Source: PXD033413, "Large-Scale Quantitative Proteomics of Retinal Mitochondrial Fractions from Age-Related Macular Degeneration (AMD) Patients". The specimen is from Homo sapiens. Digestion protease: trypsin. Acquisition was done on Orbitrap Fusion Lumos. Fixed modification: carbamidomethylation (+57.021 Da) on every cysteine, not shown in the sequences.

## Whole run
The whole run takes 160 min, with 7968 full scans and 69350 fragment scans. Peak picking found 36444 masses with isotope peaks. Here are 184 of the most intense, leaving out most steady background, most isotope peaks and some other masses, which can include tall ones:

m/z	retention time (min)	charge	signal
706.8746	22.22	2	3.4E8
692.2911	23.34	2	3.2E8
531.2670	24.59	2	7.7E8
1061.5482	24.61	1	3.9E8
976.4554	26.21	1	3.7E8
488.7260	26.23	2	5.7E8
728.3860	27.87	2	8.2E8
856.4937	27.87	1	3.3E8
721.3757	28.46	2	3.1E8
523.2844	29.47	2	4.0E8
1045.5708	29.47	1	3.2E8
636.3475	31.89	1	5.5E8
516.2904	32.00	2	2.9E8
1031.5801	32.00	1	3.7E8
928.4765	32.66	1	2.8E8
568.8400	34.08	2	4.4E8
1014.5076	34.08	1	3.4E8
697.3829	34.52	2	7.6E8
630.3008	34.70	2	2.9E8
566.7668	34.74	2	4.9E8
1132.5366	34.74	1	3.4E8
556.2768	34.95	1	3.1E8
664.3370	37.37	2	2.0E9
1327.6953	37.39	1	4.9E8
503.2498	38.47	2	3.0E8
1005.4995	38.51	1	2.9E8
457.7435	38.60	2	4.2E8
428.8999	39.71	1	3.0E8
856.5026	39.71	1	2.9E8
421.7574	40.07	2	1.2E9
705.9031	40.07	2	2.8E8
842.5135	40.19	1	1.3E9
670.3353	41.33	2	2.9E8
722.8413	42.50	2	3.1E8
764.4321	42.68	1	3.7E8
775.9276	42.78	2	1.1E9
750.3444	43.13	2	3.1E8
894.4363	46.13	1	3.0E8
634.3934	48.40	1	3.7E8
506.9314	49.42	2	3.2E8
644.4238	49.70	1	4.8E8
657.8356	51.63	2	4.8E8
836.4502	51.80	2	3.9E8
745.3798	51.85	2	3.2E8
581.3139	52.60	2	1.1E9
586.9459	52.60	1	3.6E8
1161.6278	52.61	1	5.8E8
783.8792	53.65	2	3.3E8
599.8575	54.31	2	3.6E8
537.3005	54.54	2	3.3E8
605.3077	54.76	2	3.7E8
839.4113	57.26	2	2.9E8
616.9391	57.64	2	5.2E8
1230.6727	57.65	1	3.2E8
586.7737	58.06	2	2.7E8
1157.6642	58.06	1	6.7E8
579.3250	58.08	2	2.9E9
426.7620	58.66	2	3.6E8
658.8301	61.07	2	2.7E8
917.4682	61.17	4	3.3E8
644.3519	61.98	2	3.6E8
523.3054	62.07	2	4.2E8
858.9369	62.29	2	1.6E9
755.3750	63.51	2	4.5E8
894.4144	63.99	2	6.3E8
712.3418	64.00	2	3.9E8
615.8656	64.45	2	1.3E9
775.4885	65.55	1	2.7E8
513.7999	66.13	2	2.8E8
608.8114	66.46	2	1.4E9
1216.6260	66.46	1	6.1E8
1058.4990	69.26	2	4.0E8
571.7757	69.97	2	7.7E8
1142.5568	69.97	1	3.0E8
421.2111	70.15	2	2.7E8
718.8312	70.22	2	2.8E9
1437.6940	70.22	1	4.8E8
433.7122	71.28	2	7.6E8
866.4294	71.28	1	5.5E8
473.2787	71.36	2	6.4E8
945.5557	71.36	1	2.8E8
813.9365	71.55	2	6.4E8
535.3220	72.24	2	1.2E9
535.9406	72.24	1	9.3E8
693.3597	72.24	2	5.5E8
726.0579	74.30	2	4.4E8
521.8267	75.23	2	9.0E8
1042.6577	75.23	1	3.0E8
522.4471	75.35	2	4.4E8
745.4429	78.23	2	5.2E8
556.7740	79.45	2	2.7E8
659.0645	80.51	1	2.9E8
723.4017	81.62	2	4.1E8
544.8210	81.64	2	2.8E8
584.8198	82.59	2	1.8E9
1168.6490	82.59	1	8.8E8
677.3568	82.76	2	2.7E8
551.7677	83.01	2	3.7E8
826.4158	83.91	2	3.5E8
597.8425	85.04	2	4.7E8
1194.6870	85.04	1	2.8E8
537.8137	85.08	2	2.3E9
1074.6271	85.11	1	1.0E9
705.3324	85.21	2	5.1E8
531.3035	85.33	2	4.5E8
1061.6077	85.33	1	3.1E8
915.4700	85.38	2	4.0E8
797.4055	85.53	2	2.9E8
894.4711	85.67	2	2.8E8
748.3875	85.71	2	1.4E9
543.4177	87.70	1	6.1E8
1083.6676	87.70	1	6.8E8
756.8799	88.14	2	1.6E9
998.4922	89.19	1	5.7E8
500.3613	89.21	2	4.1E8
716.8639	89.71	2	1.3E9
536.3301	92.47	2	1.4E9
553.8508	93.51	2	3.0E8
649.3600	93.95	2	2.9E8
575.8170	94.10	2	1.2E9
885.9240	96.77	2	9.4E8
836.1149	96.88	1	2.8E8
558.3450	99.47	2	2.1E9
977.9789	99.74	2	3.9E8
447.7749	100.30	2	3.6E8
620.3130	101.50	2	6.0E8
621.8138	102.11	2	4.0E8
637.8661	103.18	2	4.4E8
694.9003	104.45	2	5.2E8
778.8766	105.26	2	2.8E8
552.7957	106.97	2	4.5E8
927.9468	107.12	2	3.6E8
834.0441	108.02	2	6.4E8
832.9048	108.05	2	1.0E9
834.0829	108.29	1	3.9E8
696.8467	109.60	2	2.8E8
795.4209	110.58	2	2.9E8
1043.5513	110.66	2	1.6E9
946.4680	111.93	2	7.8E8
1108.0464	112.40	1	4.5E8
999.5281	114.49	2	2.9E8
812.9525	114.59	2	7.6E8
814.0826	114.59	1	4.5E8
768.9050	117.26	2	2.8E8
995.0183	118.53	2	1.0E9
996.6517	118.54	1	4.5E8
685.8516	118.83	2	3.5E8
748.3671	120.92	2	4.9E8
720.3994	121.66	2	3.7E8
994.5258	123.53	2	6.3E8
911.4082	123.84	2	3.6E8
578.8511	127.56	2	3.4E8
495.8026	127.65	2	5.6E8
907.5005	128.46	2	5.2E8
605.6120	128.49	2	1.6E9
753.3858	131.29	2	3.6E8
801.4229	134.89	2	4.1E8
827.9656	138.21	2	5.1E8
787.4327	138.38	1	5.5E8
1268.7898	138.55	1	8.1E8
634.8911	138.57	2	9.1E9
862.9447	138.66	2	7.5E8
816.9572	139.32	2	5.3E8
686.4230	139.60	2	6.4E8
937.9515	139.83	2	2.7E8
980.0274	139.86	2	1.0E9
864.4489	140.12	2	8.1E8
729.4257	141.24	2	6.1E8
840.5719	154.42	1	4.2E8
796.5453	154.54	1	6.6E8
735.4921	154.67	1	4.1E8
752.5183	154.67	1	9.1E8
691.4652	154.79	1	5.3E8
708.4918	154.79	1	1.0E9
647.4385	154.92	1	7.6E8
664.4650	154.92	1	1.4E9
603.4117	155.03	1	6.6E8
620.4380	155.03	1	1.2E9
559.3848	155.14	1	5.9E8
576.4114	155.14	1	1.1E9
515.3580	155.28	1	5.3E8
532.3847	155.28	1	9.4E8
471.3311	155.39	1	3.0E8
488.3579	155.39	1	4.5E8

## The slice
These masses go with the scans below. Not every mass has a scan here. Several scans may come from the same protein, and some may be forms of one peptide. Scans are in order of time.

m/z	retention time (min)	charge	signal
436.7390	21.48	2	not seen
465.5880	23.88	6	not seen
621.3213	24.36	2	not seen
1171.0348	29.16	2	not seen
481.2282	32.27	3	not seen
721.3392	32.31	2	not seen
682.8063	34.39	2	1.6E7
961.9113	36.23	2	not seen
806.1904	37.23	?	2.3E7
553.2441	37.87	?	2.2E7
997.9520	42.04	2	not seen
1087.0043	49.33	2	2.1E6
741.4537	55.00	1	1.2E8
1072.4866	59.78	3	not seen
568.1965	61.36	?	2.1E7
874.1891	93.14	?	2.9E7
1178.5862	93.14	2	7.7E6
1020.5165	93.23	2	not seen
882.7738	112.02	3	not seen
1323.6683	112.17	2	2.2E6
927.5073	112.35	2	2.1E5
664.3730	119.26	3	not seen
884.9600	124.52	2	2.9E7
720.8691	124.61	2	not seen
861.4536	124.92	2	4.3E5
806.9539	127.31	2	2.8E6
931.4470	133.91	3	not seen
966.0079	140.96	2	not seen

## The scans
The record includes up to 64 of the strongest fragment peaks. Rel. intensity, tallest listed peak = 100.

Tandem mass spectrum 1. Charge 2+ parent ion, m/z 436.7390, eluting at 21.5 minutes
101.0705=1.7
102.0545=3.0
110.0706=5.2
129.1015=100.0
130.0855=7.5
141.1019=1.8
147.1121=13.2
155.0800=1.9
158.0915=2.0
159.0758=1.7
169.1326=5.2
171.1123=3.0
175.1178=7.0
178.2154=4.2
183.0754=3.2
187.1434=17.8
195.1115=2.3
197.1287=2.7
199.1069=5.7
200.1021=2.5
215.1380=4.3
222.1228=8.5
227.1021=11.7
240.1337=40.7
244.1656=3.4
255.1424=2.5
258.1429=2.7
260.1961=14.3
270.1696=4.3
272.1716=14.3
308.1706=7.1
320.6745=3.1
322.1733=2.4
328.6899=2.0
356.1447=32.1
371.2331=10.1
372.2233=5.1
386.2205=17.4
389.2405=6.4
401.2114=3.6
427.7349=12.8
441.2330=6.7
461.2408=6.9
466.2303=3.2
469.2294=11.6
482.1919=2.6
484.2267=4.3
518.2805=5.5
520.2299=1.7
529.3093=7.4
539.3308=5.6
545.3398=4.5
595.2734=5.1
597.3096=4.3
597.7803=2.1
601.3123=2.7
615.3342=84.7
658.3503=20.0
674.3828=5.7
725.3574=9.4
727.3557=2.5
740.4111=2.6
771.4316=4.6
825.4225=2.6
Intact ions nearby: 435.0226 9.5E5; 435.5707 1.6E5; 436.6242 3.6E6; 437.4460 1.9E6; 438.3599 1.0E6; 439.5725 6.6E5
Matched peaks:
147.1121  y1
260.1961  y2
389.2405  y3
518.2805  y4
615.3342  y5
308.1706  y5++
372.2233  y6++
258.1429  b2
129.1015  y1-H2O
130.0855  y1-NH3
371.2331  y3-H2O
240.1337  b2-H2O
466.2303  b4-H2O
595.2734  b5-H2O
102.0545  a1
427.7349  parent-H2O++
356.1447  int PEE
469.2294  int PEEI
Leading candidate: EKPEEIK (prob. 90%)

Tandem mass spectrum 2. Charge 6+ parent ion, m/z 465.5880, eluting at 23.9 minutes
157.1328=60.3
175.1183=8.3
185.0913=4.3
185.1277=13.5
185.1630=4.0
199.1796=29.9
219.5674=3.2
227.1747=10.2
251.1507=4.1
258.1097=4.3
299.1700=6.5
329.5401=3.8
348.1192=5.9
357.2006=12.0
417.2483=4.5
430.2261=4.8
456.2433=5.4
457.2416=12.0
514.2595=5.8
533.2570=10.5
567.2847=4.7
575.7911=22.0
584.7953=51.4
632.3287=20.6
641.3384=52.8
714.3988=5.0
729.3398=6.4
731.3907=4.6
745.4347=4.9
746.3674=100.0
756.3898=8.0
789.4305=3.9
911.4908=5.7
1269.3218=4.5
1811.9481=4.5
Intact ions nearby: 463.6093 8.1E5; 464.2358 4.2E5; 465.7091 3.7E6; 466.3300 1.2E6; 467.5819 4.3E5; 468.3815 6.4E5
Matched peaks:
175.1183  y1
251.1507  b4++
632.3287  b5
746.3674  b6
430.2261  b7++
729.3398  b6-NH3
Leading candidate: RSTRMNILGSQSPLHPSTLSTVIHR (prob. 40%)
From: Growth factor receptor-bound protein 10 (GRB10, Q13322), if the peptide is right

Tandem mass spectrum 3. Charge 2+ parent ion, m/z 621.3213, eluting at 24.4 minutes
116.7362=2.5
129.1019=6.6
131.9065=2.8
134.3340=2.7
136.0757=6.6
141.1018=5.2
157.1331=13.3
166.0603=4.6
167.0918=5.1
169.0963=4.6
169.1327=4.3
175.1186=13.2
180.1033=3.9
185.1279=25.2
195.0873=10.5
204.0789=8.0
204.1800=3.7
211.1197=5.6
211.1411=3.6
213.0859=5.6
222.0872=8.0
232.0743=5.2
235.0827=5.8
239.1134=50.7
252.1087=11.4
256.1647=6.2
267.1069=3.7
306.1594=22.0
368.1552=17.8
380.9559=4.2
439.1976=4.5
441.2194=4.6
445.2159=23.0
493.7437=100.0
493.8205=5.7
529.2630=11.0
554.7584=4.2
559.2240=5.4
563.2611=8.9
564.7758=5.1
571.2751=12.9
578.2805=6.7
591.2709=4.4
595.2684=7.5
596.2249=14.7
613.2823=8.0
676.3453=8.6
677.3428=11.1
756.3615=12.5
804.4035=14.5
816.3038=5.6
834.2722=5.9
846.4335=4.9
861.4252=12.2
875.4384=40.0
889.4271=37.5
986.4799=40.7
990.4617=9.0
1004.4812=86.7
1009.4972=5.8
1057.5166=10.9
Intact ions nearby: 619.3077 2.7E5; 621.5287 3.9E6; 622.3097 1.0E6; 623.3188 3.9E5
Matched peaks:
175.1186  y1
441.2194  y3
578.2805  y4
677.3428  y5
889.4271  y7
445.2159  y7++
986.4799  y8
493.7437  y8++
1057.5166  y9
529.2630  y9++
185.1279  b2
256.1647  b3
157.1331  a2
Leading candidate: ALAPPDVHHER (prob. 99%)
From: Zinc transporter 7 (SLC30A7, Q8NEW0)

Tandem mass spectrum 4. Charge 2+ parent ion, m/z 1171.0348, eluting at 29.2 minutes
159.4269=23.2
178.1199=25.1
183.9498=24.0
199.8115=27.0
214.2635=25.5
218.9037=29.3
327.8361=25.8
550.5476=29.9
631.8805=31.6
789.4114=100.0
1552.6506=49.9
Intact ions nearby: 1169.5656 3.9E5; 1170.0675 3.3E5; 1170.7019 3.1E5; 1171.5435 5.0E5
Matched peaks:
789.4114  y7
1552.6506  b12
Leading candidate: FCGPNRVNHYFCDM(ox)APVIK (prob. 60%)
From: Olfactory receptor 10T2 (OR10T2, Q8NGX3), if the peptide is right

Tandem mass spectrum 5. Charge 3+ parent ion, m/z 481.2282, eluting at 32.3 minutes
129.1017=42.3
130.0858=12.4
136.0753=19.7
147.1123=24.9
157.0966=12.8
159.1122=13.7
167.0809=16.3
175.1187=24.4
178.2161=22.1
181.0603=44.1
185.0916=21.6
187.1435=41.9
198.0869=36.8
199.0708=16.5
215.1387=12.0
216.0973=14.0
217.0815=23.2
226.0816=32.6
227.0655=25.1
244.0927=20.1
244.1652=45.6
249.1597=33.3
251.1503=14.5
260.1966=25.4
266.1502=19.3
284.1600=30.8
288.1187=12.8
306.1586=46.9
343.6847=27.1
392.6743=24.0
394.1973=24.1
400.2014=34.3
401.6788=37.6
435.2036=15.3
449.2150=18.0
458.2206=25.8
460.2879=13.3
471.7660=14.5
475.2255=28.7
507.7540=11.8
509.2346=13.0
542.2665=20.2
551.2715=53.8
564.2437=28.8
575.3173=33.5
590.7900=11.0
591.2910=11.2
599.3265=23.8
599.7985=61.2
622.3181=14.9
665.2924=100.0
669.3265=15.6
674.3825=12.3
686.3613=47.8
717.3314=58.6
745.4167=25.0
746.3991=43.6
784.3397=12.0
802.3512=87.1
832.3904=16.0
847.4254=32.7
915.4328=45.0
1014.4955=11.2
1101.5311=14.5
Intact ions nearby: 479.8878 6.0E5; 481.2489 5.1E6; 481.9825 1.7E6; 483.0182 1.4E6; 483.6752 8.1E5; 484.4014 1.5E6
Matched peaks:
175.1187  y1
306.1586  y2
435.2036  y3
564.2437  y4
665.2924  y5
802.3512  y6
401.6788  y6++
915.4328  y7
458.2206  y7++
1014.4955  y8
507.7540  y8++
1101.5311  y9
551.2715  y9++
599.7985  y10++
400.2014  y10+++
244.0927  b2
784.3397  y6-H2O
392.6743  y6-H2O++
449.2150  y7-H2O++
542.2665  y9-H2O++
590.7900  y10-H2O++
226.0816  b2-H2O
227.0655  b2-NH3
509.2346  b5-H2O
622.3181  b6-H2O
216.0973  a2
475.2255  parent-H2O+++
157.0966  int PS-CO
167.0809  int PS-H2O
185.0916  int PS
251.1503  int LH
266.1502  int PSV-H2O
284.1600  int PSV
591.2910  y10-H2O++ M+1
Leading candidate: QDPSVLHTEEMR (prob. 99%)
From: Hsc70-interacting protein (ST13, P50502) (or a close relative)
Probably co-isolated: TDAVDSVVR (2+), giving b2 217.0815, b3 288.1187, y4 460.2879, y5 575.3173, y6 674.3825, y7 745.4167

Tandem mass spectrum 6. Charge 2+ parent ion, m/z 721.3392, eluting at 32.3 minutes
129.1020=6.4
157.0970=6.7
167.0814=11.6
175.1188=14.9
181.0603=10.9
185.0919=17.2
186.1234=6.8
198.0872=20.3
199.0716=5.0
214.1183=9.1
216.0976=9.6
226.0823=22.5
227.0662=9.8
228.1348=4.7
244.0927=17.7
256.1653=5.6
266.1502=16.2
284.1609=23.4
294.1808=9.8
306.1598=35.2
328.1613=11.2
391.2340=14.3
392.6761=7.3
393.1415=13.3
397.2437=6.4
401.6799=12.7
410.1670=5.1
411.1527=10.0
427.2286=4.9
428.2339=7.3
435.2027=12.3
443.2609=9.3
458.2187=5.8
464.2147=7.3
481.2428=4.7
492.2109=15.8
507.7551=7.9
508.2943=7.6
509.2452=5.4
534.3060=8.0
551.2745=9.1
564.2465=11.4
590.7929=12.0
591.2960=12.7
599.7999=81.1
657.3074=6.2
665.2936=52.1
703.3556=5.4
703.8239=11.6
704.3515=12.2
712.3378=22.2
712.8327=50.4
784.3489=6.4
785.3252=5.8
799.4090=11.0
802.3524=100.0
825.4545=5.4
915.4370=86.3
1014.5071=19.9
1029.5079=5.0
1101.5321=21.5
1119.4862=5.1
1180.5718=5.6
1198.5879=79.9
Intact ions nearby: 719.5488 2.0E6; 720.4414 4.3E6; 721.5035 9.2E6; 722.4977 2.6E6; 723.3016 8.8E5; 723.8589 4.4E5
Same neutral mass as scan 5, at another charge and at about the same time. Shared peaks include scan 5's y6++, y7, y7++, y8, y8++, y9, y9++ and y10++.
Matched peaks:
175.1188  y1
306.1598  y2
435.2027  y3
564.2465  y4
665.2936  y5
802.3524  y6
401.6799  y6++
915.4370  y7
458.2187  y7++
1014.5071  y8
507.7551  y8++
1101.5321  y9
551.2745  y9++
1198.5879  y10
599.7999  y10++
657.3074  y11++
244.0927  b2
784.3489  y6-H2O
785.3252  y6-NH3
392.6761  y6-H2O++
1180.5718  y10-H2O
590.7929  y10-H2O++
226.0823  b2-H2O
227.0662  b2-NH3
410.1670  b4-H2O
411.1527  b4-NH3
1119.4862  b10-NH3
216.0976  a2
712.3378  parent-H2O++
712.8327  parent-NH3++
157.0970  int PS-CO
167.0814  int PS-H2O
185.0919  int PS
266.1502  int PSV-H2O
284.1609  int PSV
397.2437  int PSVL
481.2428  int LHTE
534.3060  int PSVLH
591.2960  y10-H2O++ M+1
Leading candidate: QDPSVLHTEEMR (prob. 99%)
From: Hsc70-interacting protein (ST13, P50502) (or a close relative)

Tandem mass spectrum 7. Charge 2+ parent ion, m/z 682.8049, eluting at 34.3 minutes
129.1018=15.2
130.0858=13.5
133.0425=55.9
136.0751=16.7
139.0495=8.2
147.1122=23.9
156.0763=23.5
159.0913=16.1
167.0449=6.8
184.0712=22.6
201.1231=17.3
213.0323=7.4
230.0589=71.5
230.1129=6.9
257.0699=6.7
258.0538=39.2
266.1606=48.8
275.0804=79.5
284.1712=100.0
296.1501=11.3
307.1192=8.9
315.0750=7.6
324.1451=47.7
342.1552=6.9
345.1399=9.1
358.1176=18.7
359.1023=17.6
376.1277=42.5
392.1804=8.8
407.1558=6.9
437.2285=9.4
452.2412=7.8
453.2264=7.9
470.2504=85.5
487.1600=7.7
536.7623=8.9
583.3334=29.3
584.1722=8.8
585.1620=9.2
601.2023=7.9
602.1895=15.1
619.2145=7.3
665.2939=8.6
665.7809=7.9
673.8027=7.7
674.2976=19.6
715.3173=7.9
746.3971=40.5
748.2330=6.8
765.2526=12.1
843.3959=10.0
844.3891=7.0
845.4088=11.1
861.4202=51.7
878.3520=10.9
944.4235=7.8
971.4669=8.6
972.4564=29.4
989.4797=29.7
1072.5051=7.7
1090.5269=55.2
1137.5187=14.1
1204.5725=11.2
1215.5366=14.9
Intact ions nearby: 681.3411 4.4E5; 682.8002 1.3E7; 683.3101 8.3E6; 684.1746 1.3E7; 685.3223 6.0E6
Matched peaks:
147.1122  y1
284.1712  y2
470.2504  y3
583.3334  y4
746.3971  y5
861.4202  y6
989.4797  y7
1090.5269  y8
1204.5725  y9
275.0804  b2
376.1277  b3
619.2145  b5
129.1018  y1-H2O
130.0858  y1-NH3
266.1606  y2-H2O
452.2412  y3-H2O
453.2264  y3-NH3
844.3891  y6-NH3
971.4669  y7-H2O
972.4564  y7-NH3
536.7623  y8-H2O++
257.0699  b2-H2O
258.0538  b2-NH3
358.1176  b3-H2O
359.1023  b3-NH3
487.1600  b4-NH3
601.2023  b5-H2O
602.1895  b5-NH3
765.2526  b6-NH3
133.0425  a1
673.8027  parent-H2O++
674.2976  parent-NH3++
230.1129  int TQ
296.1501  int WH-CO
324.1451  int WH
345.1399  int TQD
392.1804  int DYI
407.1558  int QDY
437.2285  int IWH
136.0751  immonium Y
159.0913  immonium W
Leading candidate: CNTQDYIWHK (prob. 99%)
From: Chondroitin sulfate proteoglycan 5 (CSPG5, O95196)

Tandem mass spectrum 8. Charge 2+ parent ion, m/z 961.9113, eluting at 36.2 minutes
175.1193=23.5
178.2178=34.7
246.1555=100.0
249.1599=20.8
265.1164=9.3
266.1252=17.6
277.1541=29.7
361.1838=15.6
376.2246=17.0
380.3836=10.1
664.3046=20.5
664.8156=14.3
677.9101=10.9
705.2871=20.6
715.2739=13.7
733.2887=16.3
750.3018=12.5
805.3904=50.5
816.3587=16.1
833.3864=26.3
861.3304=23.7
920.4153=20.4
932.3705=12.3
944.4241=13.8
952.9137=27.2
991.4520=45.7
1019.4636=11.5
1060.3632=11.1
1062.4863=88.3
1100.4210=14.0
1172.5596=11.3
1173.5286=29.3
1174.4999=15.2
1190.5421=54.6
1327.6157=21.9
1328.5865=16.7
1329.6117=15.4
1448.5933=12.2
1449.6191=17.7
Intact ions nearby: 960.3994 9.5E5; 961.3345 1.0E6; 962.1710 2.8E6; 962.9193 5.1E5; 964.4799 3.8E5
Matched peaks:
175.1193  y1
246.1555  y2
361.1838  y3
805.3904  y7
920.4153  y8
991.4520  y9
1062.4863  y10
1190.5421  y11
1327.6157  y12
664.3046  y12++
733.2887  b6
861.3304  b7
932.3705  b8
1172.5596  y11-H2O
1173.5286  y11-NH3
715.2739  b6-H2O
1100.4210  b10-H2O
265.1164  a2
705.2871  a6
952.9137  parent-H2O++
266.1252  int HQ
Leading candidate: EYSSEHQAADMAEIDAR (prob. 99%)
From: Centrosomal protein CCDC61 (CCDC61, Q9Y6R9)

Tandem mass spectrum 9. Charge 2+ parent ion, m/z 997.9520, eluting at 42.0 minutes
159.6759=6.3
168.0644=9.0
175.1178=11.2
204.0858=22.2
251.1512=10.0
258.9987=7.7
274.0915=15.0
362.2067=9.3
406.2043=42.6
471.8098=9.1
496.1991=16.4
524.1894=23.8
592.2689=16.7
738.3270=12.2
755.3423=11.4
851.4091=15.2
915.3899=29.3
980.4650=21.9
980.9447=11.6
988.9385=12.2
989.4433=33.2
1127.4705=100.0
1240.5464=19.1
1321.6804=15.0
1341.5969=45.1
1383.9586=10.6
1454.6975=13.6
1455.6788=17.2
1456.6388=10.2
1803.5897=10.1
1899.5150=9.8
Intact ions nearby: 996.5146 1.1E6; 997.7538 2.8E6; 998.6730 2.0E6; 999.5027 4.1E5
Matched peaks:
175.1178  y1
406.2043  y4
592.2689  y6
915.3899  y9
1127.4705  y11
1240.5464  y12
1341.5969  y13
1454.6975  y14
755.3423  b7
524.1894  b5-NH3
738.3270  b7-NH3
851.4091  b8-NH3
1456.6388  b14-H2O
988.9385  parent-H2O++
989.4433  parent-NH3++
251.1512  int HL
Leading candidate: QSGMHLTLPDAHDADSGSR (prob. 90%)
From: Tetratricopeptide repeat protein 7A (TTC7A, Q9ULT0)

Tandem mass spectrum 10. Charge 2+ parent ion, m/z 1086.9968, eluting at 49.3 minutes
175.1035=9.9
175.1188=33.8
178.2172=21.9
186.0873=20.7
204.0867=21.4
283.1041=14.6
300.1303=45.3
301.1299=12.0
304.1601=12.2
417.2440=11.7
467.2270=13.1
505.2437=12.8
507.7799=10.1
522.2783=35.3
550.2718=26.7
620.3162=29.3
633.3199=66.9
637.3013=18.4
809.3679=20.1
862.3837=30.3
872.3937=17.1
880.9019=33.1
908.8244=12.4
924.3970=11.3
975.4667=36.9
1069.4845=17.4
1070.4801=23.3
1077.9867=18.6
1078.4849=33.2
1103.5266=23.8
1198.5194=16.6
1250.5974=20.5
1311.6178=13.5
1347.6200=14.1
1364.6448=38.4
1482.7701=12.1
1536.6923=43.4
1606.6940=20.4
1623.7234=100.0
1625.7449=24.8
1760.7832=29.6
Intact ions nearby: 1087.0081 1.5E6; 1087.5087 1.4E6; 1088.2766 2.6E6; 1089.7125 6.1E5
Matched peaks:
175.1188  y1
304.1601  y2
417.2440  y3
633.3199  y5
862.3837  y7
975.4667  y8
1103.5266  y9
1250.5974  y10
1364.6448  y11
1536.6923  y13
1623.7234  y14
1760.7832  y15
880.9019  y15++
186.0873  b2
300.1303  b3
550.2718  b5
637.3013  b6
809.3679  b8
1070.4801  b10
1198.5194  b11
1311.6178  b12
1347.6200  y11-NH3
1606.6940  y14-NH3
872.3937  y15-NH3++
283.1041  b3-NH3
522.2783  a5
1077.9867  parent-H2O++
1078.4849  parent-NH3++
Leading candidate: ANNLHSGDNFQLNDSEIER (prob. 99%)
From: Oxysterol-binding protein-related protein 8 (OSBPL8, Q9BZF1)

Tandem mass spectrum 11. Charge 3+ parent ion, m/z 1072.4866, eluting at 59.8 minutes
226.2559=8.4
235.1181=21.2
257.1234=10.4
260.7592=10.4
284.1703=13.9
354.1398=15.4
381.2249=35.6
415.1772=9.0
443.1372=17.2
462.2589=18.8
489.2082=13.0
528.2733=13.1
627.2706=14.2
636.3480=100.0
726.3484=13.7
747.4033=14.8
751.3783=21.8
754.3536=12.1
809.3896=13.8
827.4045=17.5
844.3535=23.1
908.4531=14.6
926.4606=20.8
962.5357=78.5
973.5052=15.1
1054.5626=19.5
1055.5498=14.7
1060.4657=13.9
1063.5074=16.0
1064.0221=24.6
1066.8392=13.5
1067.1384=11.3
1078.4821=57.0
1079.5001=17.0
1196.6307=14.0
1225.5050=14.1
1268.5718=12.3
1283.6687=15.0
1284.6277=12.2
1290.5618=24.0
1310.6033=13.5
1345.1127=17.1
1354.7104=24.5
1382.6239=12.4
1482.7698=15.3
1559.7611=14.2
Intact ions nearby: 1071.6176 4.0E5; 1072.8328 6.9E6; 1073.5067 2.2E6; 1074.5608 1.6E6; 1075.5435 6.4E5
Matched peaks:
284.1703  y2
381.2249  y3
636.3480  y6
751.3783  y7
1078.4821  y10
415.1772  b4
528.2733  b5
1290.5618  b24++
1382.6239  b26++
1060.4657  y10-H2O
1225.5050  b11-NH3
Leading candidate: TPSELHNDNFSLSTIAEGSHPN(deam)DDPSAPHK (prob. 80%)
From: a variant or close relative of Chondroitin sulfate proteoglycan 5 (CSPG5, O95196), if the peptide is right

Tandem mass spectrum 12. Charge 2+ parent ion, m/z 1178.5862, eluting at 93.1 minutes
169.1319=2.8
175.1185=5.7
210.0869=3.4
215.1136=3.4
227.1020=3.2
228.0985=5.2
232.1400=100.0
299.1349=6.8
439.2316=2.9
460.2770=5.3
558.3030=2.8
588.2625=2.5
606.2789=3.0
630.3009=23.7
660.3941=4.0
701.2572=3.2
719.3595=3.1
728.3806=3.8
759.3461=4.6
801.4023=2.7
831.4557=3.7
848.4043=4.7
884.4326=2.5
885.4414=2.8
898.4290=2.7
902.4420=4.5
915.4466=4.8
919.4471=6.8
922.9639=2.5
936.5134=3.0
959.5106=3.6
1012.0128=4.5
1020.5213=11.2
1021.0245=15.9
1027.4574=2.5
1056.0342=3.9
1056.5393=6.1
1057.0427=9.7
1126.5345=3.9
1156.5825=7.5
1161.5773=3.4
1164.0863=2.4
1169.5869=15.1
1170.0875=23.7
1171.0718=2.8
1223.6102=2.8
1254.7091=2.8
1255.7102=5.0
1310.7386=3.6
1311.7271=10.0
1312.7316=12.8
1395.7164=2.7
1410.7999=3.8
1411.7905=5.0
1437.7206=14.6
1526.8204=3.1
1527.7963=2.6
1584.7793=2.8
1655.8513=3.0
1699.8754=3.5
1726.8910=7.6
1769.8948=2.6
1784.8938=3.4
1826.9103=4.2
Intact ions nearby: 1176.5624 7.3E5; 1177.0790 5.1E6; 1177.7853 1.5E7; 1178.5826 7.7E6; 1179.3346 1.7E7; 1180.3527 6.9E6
Matched peaks:
175.1185  y1
232.1400  y2
630.3009  y5
759.3461  y6
915.4466  y7
801.4023  y13++
1020.5213  y19++
1056.0342  y20++
902.4420  b11
1726.8910  b18
215.1136  y2-NH3
898.4290  y7-NH3
1027.4574  y8-NH3
1126.5345  y9-NH3
1437.7206  y12-NH3
719.3595  y12-NH3++
1584.7793  y13-NH3
1769.8948  y16-NH3
885.4414  y16-NH3++
1826.9103  y17-NH3
1012.0128  y19-NH3++
228.0985  b3-H2O
299.1349  b4-H2O
884.4326  b11-H2O
1169.5869  parent-H2O++
1170.0875  parent-NH3++
227.1020  int EP
439.2316  int PVGGGA
1021.0245  y19++ M+1
1056.5393  y20++ M+1
1057.0427  y20++ M+2
Leading candidate: GSTAPVGGGAFPTIVEREPWDGR (prob. 90%)
From: Protein disulfide-isomerase A6 (PDIA6, Q15084)

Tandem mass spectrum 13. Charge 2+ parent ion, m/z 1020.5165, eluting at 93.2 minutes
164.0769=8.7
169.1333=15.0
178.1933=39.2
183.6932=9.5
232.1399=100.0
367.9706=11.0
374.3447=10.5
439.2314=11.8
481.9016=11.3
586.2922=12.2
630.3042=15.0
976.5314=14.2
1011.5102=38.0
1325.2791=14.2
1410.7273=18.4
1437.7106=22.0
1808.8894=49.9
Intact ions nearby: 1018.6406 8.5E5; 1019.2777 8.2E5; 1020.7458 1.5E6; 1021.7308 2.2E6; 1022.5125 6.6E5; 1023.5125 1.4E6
Relative to scan 12, the neutral mass is about 316.14 Da lighter. Shared peaks include scan 12's y2 and y5. Shifted by that mass: scan 12's b11 to 586.2922 (b7 here), b18 to 1410.7273 (b14 here).
Matched peaks:
232.1399  y2
630.3042  y5
439.2314  b6
586.2922  b7
1410.7273  b14
1808.8894  b17
1437.7106  y12-NH3
169.1333  a2
1011.5102  parent-H2O++
Leading candidate: PVGGGAFPTIVEREPWDGR (prob. 60%)
From: Protein disulfide-isomerase A6 (PDIA6, Q15084), if the peptide is right

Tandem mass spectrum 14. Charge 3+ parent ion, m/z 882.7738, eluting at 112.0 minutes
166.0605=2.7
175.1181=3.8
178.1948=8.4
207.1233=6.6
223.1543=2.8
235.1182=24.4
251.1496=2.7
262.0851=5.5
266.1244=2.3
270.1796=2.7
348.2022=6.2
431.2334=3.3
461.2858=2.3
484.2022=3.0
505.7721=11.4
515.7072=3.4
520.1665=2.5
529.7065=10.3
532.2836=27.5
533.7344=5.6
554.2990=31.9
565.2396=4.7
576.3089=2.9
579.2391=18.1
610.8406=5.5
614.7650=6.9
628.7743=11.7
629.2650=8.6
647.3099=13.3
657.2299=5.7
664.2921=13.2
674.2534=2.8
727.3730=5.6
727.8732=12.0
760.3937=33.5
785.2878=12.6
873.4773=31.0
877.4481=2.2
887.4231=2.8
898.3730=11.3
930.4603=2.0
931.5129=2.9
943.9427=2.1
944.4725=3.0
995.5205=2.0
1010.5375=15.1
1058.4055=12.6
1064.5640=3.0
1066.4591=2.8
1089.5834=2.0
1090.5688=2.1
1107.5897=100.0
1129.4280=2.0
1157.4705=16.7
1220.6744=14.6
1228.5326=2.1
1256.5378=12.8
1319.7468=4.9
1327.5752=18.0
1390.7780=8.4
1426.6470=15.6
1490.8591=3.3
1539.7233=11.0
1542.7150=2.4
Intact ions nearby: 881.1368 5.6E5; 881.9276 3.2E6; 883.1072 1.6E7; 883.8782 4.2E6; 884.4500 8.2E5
Matched peaks:
175.1181  y1
431.2334  y5
532.2836  y6
647.3099  y7
760.3937  y8
873.4773  y9
1010.5375  y10
505.7721  y10++
1107.5897  y11
554.2990  y11++
1220.6744  y12
610.8406  y12++
1319.7468  y13
1390.7780  y14
931.5129  y18++
262.0851  b2
520.1665  b4
657.2299  b5
785.2878  b6
898.3730  b7
1058.4055  b8
529.7065  b8++
1157.4705  b9
579.2391  b9++
1256.5378  b10
628.7743  b10++
1327.5752  b11
664.2921  b11++
1426.6470  b12
1539.7233  b13
887.4231  b15++
1089.5834  y11-H2O
1090.5688  y11-NH3
207.1233  int PH-CO
223.1543  int HI-CO
235.1182  int PH
251.1496  int HI
266.1244  int HQ
270.1796  int VVA
348.2022  int LPH
461.2858  int LPHI
Leading candidate: TCEEHQLCVVAVLPHILDTGAAGR (prob. 99%)
From: Protein disulfide-isomerase A6 (PDIA6, Q15084)

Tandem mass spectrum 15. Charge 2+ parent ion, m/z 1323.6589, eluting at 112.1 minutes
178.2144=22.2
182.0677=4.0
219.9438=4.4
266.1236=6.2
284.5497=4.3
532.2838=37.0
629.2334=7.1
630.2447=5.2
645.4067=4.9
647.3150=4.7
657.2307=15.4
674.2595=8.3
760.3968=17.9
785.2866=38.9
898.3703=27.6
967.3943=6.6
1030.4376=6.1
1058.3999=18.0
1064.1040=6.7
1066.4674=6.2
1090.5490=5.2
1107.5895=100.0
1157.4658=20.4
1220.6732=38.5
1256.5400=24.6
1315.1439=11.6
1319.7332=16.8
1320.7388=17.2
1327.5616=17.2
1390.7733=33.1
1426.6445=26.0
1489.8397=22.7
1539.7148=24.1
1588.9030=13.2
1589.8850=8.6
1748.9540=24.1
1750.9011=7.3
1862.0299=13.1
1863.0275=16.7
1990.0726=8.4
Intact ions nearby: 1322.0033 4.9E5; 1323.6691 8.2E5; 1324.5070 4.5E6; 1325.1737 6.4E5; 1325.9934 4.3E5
Same neutral mass as scan 14, in a different charge state and at about the same time. Recurring here: scan 14's b13, y6, y7, y8, y11, y12, y13 and y14.
Matched peaks:
532.2838  y6
647.3150  y7
760.3968  y8
1107.5895  y11
1220.6732  y12
1319.7332  y13
1390.7733  y14
1489.8397  y15
1588.9030  y16
1748.9540  y17
1862.0299  y18
1990.0726  y19
657.2307  b5
785.2866  b6
898.3703  b7
1058.3999  b8
1157.4658  b9
1256.5400  b10
1327.5616  b11
1426.6445  b12
1539.7148  b13
1090.5490  y11-NH3
629.2334  a5
1315.1439  parent-NH3++
266.1236  int HQ
1320.7388  y13 M+1
1863.0275  y18 M+1
Leading candidate: TCEEHQLCVVAVLPHILDTGAAGR (prob. 99%)
From: Protein disulfide-isomerase A6 (PDIA6, Q15084)

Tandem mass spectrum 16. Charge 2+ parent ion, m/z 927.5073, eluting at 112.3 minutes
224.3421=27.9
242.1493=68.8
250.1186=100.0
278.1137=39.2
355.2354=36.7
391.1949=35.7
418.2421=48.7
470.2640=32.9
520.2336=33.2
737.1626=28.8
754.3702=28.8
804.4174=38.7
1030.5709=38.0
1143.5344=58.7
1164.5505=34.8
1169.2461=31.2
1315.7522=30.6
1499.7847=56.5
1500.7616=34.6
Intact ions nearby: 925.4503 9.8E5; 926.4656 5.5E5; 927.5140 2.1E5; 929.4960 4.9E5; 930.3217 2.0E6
Matched peaks:
470.2640  y4
1030.5709  y9
1499.7847  y14
242.1493  b2
355.2354  b3
Leading candidate: QLLPDGSLFISNVVHSK (prob. 90%)
From: Neogenin (NEO1, Q92859)

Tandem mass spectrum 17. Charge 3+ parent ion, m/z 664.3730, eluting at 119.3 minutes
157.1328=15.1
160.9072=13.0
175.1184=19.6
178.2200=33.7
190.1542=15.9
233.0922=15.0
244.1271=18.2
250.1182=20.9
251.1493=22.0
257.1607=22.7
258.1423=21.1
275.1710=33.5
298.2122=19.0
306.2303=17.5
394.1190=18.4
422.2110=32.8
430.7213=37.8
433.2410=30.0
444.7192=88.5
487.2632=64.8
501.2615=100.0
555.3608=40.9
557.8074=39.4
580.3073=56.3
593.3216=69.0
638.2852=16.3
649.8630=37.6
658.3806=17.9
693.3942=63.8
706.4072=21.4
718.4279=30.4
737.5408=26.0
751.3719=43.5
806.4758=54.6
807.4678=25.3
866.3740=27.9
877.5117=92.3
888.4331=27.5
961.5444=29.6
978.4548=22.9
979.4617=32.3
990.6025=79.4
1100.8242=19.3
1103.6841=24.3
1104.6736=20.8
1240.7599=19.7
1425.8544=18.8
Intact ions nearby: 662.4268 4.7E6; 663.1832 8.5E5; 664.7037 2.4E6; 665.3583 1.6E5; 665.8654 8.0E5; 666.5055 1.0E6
Matched peaks:
275.1710  y2
433.2410  y4
580.3073  y5
693.3942  y6
806.4758  y7
877.5117  y8
990.6025  y9
1103.6841  y10
244.1271  b2
638.2852  b6
751.3719  b7
888.4331  b8
444.7192  b8++
501.2615  b9++
557.8074  b10++
593.3216  b11++
649.8630  b12++
706.4072  b13++
257.1607  y2-H2O
258.1423  y2-NH3
251.1493  int LH
298.2122  int LLA
Leading candidate: KDDAHALHLLALLFSAQK (prob. 99%)
From: Tetratricopeptide repeat protein 7A (TTC7A, Q9ULT0)

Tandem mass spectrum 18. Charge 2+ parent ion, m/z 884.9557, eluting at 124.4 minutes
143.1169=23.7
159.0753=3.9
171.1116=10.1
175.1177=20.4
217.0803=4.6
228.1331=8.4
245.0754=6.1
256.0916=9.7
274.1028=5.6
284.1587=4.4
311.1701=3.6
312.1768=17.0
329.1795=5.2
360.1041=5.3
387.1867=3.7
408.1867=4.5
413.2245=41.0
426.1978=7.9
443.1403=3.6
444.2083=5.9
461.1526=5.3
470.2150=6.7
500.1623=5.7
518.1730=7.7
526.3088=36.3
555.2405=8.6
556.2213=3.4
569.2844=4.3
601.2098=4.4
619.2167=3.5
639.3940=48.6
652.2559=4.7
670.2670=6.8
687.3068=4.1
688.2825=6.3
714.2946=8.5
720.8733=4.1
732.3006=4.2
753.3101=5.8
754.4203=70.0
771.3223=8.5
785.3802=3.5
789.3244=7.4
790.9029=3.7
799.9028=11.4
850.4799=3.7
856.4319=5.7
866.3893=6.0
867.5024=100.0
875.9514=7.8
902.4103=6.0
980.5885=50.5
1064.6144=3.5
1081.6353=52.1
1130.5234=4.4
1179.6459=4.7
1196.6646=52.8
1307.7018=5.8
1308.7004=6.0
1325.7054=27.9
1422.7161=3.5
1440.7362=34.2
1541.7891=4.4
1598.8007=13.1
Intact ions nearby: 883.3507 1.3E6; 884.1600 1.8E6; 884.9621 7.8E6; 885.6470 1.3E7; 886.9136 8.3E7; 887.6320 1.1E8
Matched peaks:
175.1177  y1
312.1768  y2
413.2245  y3
526.3088  y4
639.3940  y5
754.4203  y6
867.5024  y7
980.5885  y8
1081.6353  y9
1196.6646  y10
1325.7054  y11
1440.7362  y12
720.8733  y12++
1541.7891  y13
1598.8007  y14
799.9028  y14++
171.1116  b2
228.1331  b3
329.1795  b4
444.2083  b5
688.2825  b7
789.3244  b8
902.4103  b9
1130.5234  b11
850.4799  y7-NH3
1064.6144  y9-NH3
1179.6459  y10-NH3
1307.7018  y11-H2O
1422.7161  y12-H2O
790.9029  y14-H2O++
311.1701  b4-H2O
426.1978  b5-H2O
555.2405  b6-H2O
670.2670  b7-H2O
771.3223  b8-H2O
143.1169  a2
875.9514  parent-H2O++
159.0753  int GT
217.0803  int TD
245.0754  int DE
256.0916  int GTD-H2O
274.1028  int GTD
360.1041  int DED
387.1867  int LGTD
461.1526  int TDED
1308.7004  y11-H2O M+1
Leading candidate: GLGTDEDTIIDIITHR (prob. 99%)
From: Annexin A6 (ANXA6, P08133)

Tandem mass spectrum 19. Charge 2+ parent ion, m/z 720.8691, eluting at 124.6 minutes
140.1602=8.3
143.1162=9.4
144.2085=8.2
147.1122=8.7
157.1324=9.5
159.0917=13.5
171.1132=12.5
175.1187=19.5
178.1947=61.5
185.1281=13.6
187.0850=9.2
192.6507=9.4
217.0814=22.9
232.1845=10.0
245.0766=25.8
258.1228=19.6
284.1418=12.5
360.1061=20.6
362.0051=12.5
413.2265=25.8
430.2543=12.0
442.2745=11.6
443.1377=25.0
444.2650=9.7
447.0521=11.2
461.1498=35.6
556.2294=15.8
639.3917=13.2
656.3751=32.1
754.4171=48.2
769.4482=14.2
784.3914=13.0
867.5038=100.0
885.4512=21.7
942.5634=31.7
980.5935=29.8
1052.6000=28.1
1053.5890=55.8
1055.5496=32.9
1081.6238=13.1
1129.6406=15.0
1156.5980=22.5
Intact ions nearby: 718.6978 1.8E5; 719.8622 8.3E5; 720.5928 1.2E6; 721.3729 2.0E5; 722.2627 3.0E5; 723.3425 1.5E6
Relative to scan 18, this peptide measures about 328.17 Da lighter. Recurring here: scan 18's y1, y3, y5, y6, y7, y8 and y9. Moved by the same mass: that scan's b7 to 360.1061 (b3 here), b8 to 461.1498 (b4 here).
Matched peaks:
175.1187  y1
413.2265  y3
639.3917  y5
754.4171  y6
867.5038  y7
980.5935  y8
1081.6238  y9
245.0766  b2
360.1061  b3
461.1498  b4
443.1377  b4-H2O
556.2294  b5-H2O
217.0814  a2
Leading candidate: DEDTIIDIITHR (prob. 99%)
From: Annexin A6 (ANXA6, P08133)

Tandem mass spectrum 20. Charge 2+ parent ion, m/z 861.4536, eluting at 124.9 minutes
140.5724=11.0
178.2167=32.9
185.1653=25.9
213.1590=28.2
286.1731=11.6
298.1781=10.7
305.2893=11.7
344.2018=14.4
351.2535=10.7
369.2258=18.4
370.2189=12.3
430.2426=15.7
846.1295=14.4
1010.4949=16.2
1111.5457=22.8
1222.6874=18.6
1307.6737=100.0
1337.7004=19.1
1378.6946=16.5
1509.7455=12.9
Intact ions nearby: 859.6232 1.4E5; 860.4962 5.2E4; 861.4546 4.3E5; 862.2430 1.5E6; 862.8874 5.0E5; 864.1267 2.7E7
Matched peaks:
430.2426  y4
1010.4949  y9
1111.5457  y10
1307.6737  y12
1378.6946  y13
1509.7455  y14
213.1590  b2
344.2018  b3
185.1653  a2
Leading candidate: VLMAPVTFFNATPTGR (prob. 90%)
From: ATP-binding cassette sub-family C member 10 (ABCC10, Q5T3U5)

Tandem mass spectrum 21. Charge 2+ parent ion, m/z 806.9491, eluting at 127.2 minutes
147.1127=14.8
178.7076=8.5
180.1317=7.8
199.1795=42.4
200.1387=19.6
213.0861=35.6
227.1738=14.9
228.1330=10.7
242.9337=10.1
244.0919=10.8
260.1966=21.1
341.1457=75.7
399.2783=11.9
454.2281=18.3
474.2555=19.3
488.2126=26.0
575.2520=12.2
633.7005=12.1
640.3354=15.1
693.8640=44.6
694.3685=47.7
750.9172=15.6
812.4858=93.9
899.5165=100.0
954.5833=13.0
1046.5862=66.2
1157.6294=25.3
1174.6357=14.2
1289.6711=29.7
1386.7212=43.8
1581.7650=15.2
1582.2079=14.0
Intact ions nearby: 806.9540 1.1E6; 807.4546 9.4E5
Matched peaks:
147.1127  y1
260.1966  y2
812.4858  y7
899.5165  y8
1046.5862  y9
1174.6357  y10
1289.6711  y11
1386.7212  y12
693.8640  y12++
227.1738  b2
199.1795  a2
200.1387  int LN-CO
213.0861  int PD
228.1330  int LN
244.0919  int DQ
341.1457  int PDQ
454.2281  int LPDQ
488.2126  int PDQF
694.3685  y12++ M+1
Leading candidate: ILPDQFSPLNEVLK (prob. 99%)
From: DmX-like protein 1 (DMXL1, Q9Y485)

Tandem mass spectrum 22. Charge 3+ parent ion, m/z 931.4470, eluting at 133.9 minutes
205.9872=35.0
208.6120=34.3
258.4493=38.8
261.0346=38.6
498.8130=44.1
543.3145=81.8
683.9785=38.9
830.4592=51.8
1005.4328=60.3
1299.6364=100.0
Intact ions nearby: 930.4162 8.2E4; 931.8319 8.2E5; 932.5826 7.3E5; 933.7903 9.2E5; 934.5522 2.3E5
Matched peaks:
543.3145  y5
830.4592  y8
1299.6364  y12
1005.4328  b9
Leading candidate: VFLEDTGQDFPLMPNEESSLPAVEK (prob. 60%)
From: Golgin subfamily B member 1 (GOLGB1, Q14789), if the peptide is right

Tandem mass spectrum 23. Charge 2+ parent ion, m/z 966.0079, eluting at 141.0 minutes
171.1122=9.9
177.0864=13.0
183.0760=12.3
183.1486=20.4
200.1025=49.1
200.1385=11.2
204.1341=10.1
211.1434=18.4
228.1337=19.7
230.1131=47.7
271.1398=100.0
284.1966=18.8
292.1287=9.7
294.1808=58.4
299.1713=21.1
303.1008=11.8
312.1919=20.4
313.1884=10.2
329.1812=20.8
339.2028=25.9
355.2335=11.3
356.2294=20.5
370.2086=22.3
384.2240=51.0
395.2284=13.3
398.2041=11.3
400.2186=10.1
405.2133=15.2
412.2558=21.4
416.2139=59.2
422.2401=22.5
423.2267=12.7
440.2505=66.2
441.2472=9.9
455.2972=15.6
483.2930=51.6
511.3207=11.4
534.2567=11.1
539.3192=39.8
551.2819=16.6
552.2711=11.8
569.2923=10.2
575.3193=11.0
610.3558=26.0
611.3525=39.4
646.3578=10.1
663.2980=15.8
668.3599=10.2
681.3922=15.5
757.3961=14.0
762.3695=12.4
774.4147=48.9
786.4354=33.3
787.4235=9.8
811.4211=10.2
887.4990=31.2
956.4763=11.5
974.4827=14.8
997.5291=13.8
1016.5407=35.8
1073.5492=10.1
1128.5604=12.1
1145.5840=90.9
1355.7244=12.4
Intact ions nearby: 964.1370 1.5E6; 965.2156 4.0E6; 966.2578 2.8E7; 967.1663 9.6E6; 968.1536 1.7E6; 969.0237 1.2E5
Matched peaks:
177.0864  y2
786.4354  y8
200.1025  b2
271.1398  b3
384.2240  b4
483.2930  b5
611.3525  b6
774.4147  b7
887.4990  b8
1016.5407  b9
1145.5840  b10
1355.7244  b12
230.1131  y3-H2O
329.1812  y4-H2O
183.0760  b2-NH3
1128.5604  b10-NH3
356.2294  a4
455.2972  a5
171.1122  int VA
183.1486  int PL-CO
200.1385  int VQ-CO
211.1434  int PL
228.1337  int VQ
284.1966  int ALV
292.1287  int QY
294.1808  int PLT-H2O
299.1713  int QVA
312.1919  int PLT
313.1884  int QAL
370.2086  int QVAA
400.2186  int TQVA
405.2133  int QYL
412.2558  int QALV
440.2505  int PLTQ
534.2567  int QYLE
539.3192  int PLTQV
610.3558  int PLTQVA
Leading candidate: AQALVQYLEEPLTQVAAS (prob. 99%)
From: Ragulator complex protein LAMTOR2 (LAMTOR2, Q9Y2Q5)

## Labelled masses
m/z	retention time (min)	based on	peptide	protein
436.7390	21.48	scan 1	EKPEEIK	-
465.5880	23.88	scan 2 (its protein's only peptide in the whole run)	RSTRMNILGSQSPLHPSTLSTVIHR (only a guess)	GRB10, if the peptide is right (rests on one peptide)
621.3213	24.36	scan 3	ALAPPDVHHER	SLC30A7
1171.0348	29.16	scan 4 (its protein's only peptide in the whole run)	FCGPNRVNHYFCDM(ox)APVIK (uncertain)	OR10T2, if the peptide is right (rests on one peptide)
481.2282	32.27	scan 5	QDPSVLHTEEMR	ST13 (or a close relative)
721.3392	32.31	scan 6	QDPSVLHTEEMR	ST13 (or a close relative)
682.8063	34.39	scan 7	CNTQDYIWHK	CSPG5
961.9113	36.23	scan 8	EYSSEHQAADMAEIDAR	CCDC61
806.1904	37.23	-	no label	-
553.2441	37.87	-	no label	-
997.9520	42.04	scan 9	QSGMHLTLPDAHDADSGSR	TTC7A
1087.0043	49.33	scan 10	ANNLHSGDNFQLNDSEIER	OSBPL8
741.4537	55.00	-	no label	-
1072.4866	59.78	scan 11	TPSELHNDNFSLSTIAEGSHPN(deam)DDPSAPHK (uncertain)	a variant or close relative of CSPG5, if the peptide is right
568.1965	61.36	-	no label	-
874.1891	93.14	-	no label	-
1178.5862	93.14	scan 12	GSTAPVGGGAFPTIVEREPWDGR	PDIA6
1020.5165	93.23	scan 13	PVGGGAFPTIVEREPWDGR (uncertain)	PDIA6, if the peptide is right
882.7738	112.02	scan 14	TCEEHQLCVVAVLPHILDTGAAGR	PDIA6
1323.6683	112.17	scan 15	TCEEHQLCVVAVLPHILDTGAAGR	PDIA6
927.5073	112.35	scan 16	QLLPDGSLFISNVVHSK	NEO1
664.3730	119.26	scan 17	KDDAHALHLLALLFSAQK	TTC7A
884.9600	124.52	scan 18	GLGTDEDTIIDIITHR	ANXA6
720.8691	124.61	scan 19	DEDTIIDIITHR	ANXA6
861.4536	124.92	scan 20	VLMAPVTFFNATPTGR	ABCC10
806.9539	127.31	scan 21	ILPDQFSPLNEVLK	DMXL1
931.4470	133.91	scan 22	VFLEDTGQDFPLMPNEESSLPAVEK (uncertain)	GOLGB1, if the peptide is right
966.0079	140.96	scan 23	AQALVQYLEEPLTQVAAS	LAMTOR2

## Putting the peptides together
- Scans 9 and 17: 2 peptides of Tetratricopeptide repeat protein 7A (TTC7A, Q9ULT0). These scans cover residues 563-580 and 657-675 of its 858 residues.
- Scans 12, 14 and 15: 2 peptides of Protein disulfide-isomerase A6 (PDIA6, Q15084). These scans cover residues 290-313 and 393-415 of its 440 residues. Scan 13 may belong here too.
- Scans 18 and 19: 2 peptides of Annexin A6 (ANXA6, P08133). These scans cover residues 378-393 of its 673 residues.